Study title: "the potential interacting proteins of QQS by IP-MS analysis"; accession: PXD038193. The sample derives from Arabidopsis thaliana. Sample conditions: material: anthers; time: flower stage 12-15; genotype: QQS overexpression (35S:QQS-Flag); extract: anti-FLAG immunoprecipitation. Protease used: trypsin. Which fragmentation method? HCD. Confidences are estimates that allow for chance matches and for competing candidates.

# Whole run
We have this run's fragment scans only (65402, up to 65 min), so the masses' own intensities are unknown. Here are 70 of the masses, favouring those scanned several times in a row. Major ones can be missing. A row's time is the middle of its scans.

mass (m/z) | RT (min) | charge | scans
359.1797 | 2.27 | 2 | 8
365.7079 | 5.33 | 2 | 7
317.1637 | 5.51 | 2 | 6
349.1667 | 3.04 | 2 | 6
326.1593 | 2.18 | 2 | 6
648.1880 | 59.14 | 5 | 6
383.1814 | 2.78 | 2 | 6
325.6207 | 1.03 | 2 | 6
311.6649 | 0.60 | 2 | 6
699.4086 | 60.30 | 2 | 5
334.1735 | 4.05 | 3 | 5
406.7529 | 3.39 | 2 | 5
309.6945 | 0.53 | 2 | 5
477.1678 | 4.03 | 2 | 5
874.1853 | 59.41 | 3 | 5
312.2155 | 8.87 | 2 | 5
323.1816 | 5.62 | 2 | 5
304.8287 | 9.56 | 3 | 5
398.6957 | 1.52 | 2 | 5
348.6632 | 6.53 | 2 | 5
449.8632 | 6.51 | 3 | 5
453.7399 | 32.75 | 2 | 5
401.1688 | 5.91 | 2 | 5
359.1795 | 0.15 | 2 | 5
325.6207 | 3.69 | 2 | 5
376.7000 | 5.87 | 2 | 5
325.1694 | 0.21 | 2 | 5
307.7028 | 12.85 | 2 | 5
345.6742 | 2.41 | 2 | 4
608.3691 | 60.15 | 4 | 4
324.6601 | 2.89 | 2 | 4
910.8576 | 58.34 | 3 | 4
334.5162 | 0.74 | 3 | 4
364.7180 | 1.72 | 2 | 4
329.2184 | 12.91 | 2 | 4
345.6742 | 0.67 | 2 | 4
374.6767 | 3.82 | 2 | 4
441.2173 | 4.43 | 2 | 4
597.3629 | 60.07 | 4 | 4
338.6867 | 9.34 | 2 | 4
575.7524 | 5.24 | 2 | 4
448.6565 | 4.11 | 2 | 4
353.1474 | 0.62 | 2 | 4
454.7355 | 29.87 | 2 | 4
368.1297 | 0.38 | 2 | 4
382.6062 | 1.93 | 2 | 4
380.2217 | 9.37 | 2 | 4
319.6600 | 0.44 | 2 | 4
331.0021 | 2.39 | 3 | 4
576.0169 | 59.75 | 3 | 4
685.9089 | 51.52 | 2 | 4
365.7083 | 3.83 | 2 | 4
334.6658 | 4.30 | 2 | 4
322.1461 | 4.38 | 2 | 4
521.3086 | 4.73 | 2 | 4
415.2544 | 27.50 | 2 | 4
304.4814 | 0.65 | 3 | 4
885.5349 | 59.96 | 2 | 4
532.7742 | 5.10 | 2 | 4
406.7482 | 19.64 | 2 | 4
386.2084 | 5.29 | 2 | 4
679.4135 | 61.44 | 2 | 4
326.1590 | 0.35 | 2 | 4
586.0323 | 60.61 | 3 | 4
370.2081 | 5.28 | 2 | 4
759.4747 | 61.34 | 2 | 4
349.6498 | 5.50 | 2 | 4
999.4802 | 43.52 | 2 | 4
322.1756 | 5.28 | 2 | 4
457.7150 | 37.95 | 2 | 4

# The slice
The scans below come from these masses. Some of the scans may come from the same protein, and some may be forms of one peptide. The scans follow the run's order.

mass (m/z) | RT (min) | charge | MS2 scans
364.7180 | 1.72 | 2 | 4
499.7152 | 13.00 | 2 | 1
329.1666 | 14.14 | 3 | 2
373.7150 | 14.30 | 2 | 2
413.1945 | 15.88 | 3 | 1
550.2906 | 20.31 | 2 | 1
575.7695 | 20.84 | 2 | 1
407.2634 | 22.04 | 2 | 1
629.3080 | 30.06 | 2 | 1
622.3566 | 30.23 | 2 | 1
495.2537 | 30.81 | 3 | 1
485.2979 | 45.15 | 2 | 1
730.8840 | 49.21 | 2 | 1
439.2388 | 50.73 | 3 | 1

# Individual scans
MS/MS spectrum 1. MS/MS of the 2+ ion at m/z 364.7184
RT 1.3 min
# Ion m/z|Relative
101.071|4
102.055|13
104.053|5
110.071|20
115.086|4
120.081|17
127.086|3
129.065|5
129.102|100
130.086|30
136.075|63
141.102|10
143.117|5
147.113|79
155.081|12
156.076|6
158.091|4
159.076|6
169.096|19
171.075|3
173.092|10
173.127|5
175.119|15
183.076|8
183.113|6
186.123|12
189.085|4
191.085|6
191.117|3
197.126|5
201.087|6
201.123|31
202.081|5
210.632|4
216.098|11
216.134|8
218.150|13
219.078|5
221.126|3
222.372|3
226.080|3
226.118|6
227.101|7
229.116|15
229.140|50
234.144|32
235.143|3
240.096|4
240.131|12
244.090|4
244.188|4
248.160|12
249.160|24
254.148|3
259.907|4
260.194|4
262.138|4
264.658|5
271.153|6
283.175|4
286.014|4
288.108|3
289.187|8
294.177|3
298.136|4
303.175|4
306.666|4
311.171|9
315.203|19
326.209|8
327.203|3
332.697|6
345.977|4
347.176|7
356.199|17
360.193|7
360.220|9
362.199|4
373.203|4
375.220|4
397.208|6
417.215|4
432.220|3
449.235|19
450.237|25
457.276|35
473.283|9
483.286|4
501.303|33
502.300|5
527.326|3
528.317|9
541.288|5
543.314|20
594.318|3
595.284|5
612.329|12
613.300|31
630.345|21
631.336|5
Best match: KGPADLK
Conf.: good
Lower-ranked matches: -
Ion assignments: y1-H2O 129.102, y1-NH3 130.086, y1 147.113, b2-NH3 169.096, b2 186.123, b5-H2O^2 226.118, y2 260.194, b3 283.175, p-NH3^2 356.199, y3 375.220, y5 543.314

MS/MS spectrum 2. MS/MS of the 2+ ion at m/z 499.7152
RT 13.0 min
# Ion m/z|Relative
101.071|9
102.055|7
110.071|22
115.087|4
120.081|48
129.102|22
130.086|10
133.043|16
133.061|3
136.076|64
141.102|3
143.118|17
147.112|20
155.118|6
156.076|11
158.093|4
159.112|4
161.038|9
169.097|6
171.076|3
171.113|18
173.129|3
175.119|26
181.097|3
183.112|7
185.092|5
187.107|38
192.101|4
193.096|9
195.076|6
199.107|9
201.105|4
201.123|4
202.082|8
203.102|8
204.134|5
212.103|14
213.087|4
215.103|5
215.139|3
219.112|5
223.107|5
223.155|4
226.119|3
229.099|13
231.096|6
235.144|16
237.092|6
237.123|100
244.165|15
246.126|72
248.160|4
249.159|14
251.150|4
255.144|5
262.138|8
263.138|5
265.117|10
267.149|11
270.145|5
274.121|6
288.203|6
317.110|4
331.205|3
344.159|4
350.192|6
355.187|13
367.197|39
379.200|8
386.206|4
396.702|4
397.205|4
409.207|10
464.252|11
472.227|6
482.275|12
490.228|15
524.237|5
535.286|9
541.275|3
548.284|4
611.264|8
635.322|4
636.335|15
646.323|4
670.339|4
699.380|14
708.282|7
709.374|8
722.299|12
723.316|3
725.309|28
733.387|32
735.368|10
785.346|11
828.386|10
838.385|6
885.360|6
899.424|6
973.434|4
Best match: C[Carbamidomethyl]INSDFDK
Conf.: firm
Lower-ranked matches: -
Ion assignments: immonium F 120.081, y1-H2O 129.102, y1-NH3 130.086, a1 133.043, y1 147.112, a2 246.126, y2 262.138, b2 274.121, internal-NSD 317.110, y3 409.207, y4 524.237, y5 611.264, y6-NH3 708.282, y6 725.309, y7 838.385

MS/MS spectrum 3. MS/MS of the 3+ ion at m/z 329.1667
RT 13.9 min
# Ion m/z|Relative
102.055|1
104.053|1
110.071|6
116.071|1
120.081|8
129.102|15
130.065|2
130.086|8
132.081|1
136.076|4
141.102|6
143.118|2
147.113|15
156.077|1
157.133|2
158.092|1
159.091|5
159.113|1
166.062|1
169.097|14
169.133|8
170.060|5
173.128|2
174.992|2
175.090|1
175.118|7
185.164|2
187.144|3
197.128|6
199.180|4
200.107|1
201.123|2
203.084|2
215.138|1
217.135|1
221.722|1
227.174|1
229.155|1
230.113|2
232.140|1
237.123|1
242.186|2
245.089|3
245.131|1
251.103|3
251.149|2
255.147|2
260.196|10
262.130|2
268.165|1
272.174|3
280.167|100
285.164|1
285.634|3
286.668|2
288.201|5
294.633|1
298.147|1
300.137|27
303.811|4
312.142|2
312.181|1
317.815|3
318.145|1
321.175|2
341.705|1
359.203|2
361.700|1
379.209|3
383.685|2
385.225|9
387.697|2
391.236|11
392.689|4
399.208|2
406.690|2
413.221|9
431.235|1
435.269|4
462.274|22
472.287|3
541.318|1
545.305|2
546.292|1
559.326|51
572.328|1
Best match: NPSDHFLR
Conf.: good
Lower-ranked matches: -
Ion assignments: immonium H 110.071, immonium F 120.081, y1-NH3 158.092, y1 175.118, y4^2 286.668, y2 288.201, y6^2 387.697, y3 435.269, y4 572.328

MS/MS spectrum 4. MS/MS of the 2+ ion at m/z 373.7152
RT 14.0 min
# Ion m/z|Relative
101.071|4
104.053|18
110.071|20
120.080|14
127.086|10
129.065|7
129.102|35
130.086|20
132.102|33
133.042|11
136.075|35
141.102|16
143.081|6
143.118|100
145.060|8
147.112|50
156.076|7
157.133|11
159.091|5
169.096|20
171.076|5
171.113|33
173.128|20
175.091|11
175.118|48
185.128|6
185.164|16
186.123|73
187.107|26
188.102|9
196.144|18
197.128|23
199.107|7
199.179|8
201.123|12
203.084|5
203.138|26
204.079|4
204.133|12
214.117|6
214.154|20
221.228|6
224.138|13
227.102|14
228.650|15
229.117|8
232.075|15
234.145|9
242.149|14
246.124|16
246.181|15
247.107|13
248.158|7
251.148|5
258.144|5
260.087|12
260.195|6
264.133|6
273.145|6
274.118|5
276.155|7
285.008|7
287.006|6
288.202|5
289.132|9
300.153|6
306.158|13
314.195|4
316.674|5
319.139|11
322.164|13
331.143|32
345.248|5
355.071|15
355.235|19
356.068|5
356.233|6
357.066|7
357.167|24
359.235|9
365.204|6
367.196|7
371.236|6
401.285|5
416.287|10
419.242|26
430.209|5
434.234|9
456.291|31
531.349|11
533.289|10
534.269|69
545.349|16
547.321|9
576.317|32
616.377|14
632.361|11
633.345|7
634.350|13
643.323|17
Best match: GLC[Carbamidomethyl]AVVK
Conf.: good
Lower-ranked matches: -
Ion assignments: y1-H2O 129.102, y1-NH3 130.086, immonium C(cam) 133.042, a2 143.118, y1 147.112, b2 171.113, y2 246.181, b3 331.143, y3 345.248, p-NH3^2 365.204, y4 416.287, y5 576.317

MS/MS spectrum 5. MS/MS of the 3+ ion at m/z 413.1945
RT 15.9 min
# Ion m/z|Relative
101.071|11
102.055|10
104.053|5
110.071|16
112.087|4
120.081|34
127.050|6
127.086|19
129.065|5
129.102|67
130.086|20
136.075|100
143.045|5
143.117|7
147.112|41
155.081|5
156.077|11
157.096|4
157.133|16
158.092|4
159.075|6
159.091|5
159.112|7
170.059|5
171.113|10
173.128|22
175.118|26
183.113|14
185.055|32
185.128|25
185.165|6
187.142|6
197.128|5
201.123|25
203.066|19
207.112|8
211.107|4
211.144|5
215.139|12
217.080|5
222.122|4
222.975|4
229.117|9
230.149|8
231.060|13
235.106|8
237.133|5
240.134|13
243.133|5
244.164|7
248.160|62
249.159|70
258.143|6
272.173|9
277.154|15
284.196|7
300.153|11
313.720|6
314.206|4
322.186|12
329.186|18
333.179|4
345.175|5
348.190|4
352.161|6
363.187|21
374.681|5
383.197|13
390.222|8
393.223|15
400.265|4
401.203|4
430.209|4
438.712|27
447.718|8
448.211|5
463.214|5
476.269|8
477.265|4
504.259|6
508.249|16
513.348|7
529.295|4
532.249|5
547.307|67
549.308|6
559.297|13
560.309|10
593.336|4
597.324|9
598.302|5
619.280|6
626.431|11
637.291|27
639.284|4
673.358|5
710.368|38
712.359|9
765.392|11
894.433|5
Best match: DDIEKEDAFR
Conf.: firm
Lower-ranked matches: -
Ion assignments: immonium E 102.055, immonium R-NH3 112.087, immonium F 120.081, y1-NH3 158.092, y1 175.118, a2 203.066, b2 231.060, y2 322.186, y6-NH3^2 374.681, y6^2 383.197, y3 393.223, y7-H2O^2 438.712, y7^2 447.718, y8^2 504.259, y4 508.249, y5-H2O 619.280, y5 637.291, y6 765.392, y7 894.433

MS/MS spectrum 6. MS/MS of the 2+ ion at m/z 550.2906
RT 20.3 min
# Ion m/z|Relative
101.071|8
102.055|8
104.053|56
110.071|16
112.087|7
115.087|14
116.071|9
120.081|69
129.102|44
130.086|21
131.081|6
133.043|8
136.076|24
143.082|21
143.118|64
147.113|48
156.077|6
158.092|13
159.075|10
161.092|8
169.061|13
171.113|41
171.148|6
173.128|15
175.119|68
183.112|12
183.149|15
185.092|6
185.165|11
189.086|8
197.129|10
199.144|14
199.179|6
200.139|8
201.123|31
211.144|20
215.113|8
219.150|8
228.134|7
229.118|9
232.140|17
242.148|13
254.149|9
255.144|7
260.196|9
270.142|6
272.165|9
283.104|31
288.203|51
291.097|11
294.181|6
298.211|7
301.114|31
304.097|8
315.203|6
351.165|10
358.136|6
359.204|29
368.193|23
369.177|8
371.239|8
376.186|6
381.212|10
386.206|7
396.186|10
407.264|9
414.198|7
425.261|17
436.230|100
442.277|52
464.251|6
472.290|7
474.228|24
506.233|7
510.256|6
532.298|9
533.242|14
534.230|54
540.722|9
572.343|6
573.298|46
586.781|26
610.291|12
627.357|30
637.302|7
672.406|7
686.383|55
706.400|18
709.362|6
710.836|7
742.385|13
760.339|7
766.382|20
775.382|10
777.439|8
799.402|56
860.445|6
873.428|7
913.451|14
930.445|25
Best match: EGNILVDSPR
Conf.: firm
Lower-ranked matches: -
Ion assignments: a1 102.055, immonium R-NH3 112.087, y1-NH3 158.092, a2 159.075, b2-H2O 169.061, y1 175.119, y2-NH3 255.144, b3-H2O 283.104, b3 301.114, y3 359.204, a4 386.206, b4-H2O 396.186, b4 414.198, y4 474.228, b5-NH3 510.256, y5 573.298, y6 686.383

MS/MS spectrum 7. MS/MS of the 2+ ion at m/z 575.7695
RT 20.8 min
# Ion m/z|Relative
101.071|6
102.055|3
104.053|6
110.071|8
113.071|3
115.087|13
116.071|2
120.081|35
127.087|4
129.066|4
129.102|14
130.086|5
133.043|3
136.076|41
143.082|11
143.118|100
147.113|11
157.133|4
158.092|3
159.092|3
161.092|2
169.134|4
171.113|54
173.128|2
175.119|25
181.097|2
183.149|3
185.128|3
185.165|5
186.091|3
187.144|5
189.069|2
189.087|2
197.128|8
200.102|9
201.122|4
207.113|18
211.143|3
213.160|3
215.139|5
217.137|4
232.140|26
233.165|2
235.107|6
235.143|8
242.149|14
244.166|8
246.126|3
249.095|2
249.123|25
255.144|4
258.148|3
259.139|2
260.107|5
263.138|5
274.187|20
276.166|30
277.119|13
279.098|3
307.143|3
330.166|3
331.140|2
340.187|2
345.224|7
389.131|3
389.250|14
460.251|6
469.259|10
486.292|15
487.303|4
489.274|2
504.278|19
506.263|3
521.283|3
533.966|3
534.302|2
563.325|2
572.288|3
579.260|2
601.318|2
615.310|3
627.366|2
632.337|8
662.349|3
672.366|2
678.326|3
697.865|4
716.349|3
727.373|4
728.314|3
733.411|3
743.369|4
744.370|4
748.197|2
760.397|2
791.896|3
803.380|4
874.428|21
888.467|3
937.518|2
Best match: FEASDDPLEK
Conf.: firm
Lower-ranked matches: -
Ion assignments: immonium E 102.055, immonium F 120.081, y1-H2O 129.102, y1-NH3 130.086, y1 147.113, a2 249.123, y2-H2O 258.148, b2 277.119, y4 486.292, y5 601.318, y6 716.349, y7 803.380, y8 874.428

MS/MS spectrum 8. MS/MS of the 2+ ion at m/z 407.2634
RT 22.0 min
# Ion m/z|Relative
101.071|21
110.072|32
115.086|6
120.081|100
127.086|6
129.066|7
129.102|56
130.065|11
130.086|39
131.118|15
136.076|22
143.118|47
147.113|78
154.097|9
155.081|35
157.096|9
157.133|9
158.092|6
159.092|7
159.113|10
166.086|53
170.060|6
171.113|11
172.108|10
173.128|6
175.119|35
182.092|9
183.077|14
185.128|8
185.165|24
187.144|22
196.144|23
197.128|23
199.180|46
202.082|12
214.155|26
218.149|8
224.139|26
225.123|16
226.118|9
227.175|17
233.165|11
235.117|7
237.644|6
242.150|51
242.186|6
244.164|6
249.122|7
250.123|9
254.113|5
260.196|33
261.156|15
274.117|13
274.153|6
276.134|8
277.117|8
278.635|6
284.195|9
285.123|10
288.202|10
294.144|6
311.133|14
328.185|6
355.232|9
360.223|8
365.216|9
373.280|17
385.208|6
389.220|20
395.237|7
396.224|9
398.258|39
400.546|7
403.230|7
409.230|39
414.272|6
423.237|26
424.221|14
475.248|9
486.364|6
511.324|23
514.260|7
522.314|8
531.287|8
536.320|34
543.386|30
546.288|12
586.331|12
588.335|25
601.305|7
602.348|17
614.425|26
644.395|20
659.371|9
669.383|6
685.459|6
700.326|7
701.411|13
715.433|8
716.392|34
Best match: QAAGLLLK
Conf.: firm
Lower-ranked matches: -
Ion assignments: a1 101.071, y1-H2O 129.102, y1-NH3 130.086, y1 147.113, a2 172.108, b2-H2O 182.092, b2-NH3 183.077, internal-AGL 242.150, y2-H2O 242.186, b3-NH3 254.113, y2 260.196, internal-GLL 284.195, b4-NH3 311.133, internal-AGLL 355.232, y3 373.280, p-H2O^2 398.258, b5-H2O 423.237, b5-NH3 424.221, y4 486.364, b6-H2O 536.320, y5 543.386, y6 614.425, y7 685.459

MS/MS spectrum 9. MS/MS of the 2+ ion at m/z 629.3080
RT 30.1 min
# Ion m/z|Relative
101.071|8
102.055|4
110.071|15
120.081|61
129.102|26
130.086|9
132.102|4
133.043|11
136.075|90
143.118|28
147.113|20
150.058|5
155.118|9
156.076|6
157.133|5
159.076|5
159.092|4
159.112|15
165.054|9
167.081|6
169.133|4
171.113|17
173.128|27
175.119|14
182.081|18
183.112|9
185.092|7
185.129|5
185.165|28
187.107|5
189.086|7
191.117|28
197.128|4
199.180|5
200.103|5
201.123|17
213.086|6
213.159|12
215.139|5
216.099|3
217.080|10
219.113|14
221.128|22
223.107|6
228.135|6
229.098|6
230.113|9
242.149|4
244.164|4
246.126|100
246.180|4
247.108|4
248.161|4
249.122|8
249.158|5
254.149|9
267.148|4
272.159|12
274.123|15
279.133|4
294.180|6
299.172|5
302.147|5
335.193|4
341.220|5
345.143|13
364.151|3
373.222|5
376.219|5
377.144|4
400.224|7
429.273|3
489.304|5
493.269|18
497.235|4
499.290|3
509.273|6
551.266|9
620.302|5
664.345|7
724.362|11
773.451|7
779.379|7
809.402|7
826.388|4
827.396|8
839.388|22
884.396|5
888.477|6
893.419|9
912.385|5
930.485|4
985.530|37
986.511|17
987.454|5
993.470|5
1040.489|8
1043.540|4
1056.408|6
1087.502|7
Best match: GLTFDSQGSAFK
Conf.: firm
Lower-ranked matches: -
Ion assignments: immonium Q 101.071, immonium F 120.081, y1-H2O 129.102, y1-NH3 130.086, a2 143.118, y1 147.113, b2 171.113, a3 244.164, b3-H2O 254.149, b3 272.159, y2 294.180, y5 509.273, p-H2O^2 620.302, y7 724.362, y8 839.388, y10 1087.502

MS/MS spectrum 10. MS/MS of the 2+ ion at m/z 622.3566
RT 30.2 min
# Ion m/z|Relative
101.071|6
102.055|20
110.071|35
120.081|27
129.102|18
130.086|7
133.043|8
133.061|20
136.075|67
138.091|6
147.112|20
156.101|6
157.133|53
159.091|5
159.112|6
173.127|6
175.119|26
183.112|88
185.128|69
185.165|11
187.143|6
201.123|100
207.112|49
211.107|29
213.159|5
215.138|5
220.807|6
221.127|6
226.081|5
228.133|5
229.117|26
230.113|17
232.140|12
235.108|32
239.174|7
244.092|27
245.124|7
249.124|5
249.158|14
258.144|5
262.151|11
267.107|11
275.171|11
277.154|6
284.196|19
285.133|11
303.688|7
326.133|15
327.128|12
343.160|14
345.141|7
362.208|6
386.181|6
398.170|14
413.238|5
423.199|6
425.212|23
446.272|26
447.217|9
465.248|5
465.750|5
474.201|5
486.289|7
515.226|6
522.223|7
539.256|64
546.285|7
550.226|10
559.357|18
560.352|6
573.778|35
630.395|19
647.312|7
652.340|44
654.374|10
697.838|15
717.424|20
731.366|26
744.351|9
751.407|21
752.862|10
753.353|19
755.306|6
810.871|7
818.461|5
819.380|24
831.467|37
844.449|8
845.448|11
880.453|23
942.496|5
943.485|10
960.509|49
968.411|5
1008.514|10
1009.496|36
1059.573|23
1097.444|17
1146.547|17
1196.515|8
Best match: ALVENSAITLGR
Conf.: firm
Lower-ranked matches: -
Ion assignments: immonium E 102.055, a2 157.133, y1 175.119, b2 185.128, y2 232.140, b3 284.196, internal-VEN 343.160, b4 413.238, y4 446.272, y5 559.357, y6 630.395, y7 717.424, y8 831.467, y9-H2O 942.496, y9-NH3 943.485, y9 960.509, y10 1059.573
Probably mixed in: EVDQTFHEEVINYSR (3+), giving b2 229.117, y2 262.151, y3 425.212, y4 539.256, y5 652.340, y6 751.407, y7 880.453, y8 1009.496, y9 1146.547

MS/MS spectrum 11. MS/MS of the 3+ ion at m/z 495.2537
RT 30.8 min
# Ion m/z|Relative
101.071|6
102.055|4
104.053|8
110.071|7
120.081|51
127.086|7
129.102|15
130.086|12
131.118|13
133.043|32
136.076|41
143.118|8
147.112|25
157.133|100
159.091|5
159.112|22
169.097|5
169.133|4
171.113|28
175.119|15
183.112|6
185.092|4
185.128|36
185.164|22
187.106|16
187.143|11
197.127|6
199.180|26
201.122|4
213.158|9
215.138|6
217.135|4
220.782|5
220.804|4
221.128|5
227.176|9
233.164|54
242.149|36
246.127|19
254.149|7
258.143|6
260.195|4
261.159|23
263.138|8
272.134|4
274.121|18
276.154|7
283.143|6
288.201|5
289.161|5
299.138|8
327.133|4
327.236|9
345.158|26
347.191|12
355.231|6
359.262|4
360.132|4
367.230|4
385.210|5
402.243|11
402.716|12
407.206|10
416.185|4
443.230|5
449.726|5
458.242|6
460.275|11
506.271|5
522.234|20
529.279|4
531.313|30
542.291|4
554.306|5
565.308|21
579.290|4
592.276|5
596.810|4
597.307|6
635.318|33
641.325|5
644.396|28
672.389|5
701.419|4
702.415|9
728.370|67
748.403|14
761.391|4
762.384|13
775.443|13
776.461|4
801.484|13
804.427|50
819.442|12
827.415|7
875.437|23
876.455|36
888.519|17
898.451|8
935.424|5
Best match: IC[Carbamidomethyl]QAIASWHEIR
Conf.: fair
Lower-ranked matches: -
Ion assignments: immonium Q 101.071, immonium E 102.055, immonium H 110.071, immonium C(cam) 133.043, immonium W 159.091, y1 175.119, a2 246.127, b2 274.121, y2 288.201, y7^2 449.726, y8^2 506.271, y4 554.306, y10-H2O^2 596.810, y10-NH3^2 597.307, y6 827.415, y7 898.451

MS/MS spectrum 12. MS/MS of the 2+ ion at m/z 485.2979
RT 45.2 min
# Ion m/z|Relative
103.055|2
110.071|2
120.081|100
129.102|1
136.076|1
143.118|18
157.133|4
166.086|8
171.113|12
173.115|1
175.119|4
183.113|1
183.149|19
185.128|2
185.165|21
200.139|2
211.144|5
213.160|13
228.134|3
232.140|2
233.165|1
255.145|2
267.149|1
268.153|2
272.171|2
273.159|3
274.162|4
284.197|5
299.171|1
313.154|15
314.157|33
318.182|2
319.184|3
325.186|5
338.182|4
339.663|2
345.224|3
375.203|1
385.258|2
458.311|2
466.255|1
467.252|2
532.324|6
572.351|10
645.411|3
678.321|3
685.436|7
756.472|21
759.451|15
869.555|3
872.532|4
Best match: PINIFLPR
Conf.: firm
Lower-ranked matches: -
Ion assignments: immonium F 120.081, y1 175.119, a2 183.149, internal-IN-CO 200.139, b2 211.144, internal-IN 228.134, y2-NH3 255.145, y2 272.171, b3 325.186, internal-NIF 375.203, y3 385.258, y4 532.324, y5 645.411, y6 759.451, y7 872.532

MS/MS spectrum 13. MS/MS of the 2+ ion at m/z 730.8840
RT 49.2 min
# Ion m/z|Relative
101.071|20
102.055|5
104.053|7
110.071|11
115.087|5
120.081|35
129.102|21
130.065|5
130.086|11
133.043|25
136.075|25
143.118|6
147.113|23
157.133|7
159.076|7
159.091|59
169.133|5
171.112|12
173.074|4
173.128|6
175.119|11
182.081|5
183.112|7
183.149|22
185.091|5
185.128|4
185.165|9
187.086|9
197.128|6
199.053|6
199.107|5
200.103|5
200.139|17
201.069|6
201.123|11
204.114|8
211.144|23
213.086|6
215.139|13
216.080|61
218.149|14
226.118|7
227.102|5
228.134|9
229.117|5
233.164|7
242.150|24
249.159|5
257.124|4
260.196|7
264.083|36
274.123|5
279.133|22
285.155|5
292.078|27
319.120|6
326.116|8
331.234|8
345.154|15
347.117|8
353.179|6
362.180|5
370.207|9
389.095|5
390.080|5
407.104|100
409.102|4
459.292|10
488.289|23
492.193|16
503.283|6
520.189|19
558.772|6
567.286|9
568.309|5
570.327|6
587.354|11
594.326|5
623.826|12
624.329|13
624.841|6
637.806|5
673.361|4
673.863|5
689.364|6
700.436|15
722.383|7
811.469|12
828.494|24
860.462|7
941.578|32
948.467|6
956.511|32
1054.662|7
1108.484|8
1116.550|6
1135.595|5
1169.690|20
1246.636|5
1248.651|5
Best match: C[Carbamidomethyl]MDIIQLQQLAK
Conf.: tentative
Lower-ranked matches: C[Carbamidomethyl]MDILQLQQLAK, tentative
Ion assignments (top candidate): immonium Q 101.071, immonium M 104.053, y1-H2O 129.102, y1-NH3 130.086, a1 133.043, y1 147.113, y2-H2O 200.139, y2-NH3 201.123, y2 218.149, a2 264.083, b2 292.078, y3 331.234, internal-QLQ 370.207, b3-H2O 389.095, b3 407.104, y4 459.292, a4 492.193, b4 520.189, y5-NH3 570.327, y5 587.354, y6 700.436, y7-NH3 811.469, y7 828.494, y8 941.578, y9 1054.662, y10 1169.690

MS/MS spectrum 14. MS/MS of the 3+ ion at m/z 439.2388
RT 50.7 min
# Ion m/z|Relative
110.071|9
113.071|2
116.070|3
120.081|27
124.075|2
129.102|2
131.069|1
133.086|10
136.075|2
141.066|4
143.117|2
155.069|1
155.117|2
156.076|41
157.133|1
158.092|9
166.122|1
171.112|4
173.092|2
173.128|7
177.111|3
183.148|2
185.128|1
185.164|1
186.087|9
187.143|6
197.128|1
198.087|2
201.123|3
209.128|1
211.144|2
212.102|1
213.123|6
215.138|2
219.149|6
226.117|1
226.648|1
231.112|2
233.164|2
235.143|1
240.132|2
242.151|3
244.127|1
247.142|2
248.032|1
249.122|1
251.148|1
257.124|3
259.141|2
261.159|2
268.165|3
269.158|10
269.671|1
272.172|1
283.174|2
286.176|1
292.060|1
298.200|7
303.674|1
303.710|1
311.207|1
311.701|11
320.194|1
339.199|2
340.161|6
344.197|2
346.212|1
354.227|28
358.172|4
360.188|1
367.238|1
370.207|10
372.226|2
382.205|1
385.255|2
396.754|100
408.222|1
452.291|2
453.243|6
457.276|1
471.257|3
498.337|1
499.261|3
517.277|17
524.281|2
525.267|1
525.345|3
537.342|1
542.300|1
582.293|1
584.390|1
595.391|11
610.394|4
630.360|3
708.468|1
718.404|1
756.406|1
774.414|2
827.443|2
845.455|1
Best match: NNSLLSGIIDGGR
Conf.: fair
Lower-ranked matches: -
Ion assignments: y1-NH3 158.092, y5^2 259.141, y7^2 344.197, y5-H2O 499.261, y5 517.277, b5-H2O 524.281, b5-NH3 525.267, b5 542.300, y6 630.360, y8-H2O 756.406, y8 774.414

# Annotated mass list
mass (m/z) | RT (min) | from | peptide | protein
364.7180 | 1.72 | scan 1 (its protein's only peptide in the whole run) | KGPADLK | NET2A (rests on one peptide)
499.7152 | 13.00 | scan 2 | C[Carbamidomethyl]INSDFDK | ABCG11
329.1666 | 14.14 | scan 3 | NPSDHFLR | ABCG11 (or a close relative)
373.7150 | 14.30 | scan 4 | GLC[Carbamidomethyl]AVVK | TRN1
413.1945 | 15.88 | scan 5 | DDIEKEDAFR | TRN1
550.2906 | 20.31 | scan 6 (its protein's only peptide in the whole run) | EGNILVDSPR | Metallo-beta-lactamase domain-containing protein (A0A5S9XYR1) (rests on one peptide)
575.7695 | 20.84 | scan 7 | FEASDDPLEK | ABCG11
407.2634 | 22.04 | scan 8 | QAAGLLLK | TRN1
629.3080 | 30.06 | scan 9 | GLTFDSQGSAFK | ABCG11
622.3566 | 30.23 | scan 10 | ALVENSAITLGR | TRN1
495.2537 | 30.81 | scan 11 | IC[Carbamidomethyl]QAIASWHEIR (uncertain) | TRN1, if the peptide is right
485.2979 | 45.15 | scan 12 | PINIFLPR | TRN1
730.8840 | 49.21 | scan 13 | C[Carbamidomethyl]MDIIQLQQLAK (I or L uncertain) | TRN1
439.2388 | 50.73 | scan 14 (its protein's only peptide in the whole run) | NNSLLSGIIDGGR (uncertain) | GYF domain-containing protein (F4I983), if the peptide is right (rests on one peptide)

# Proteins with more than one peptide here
- Scans 2, 3, 7 and 9: 4 peptides of ABC transporter G family member 11 (ABCG11, Q8RXN0). These scans cover residues 296-311, 324-333 and 596-607 of its 703 residues. 1 of the peptides could also come from a close relative.
- Scans 4, 5, 8, 10, 12 and 13: 6 peptides of Transportin-1 (TRN1, Q8H0U4). These scans cover residues 70-77, 178-185, 612-623, 768-779 and 808-824 of its 891 residues. Scan 11 may belong here too.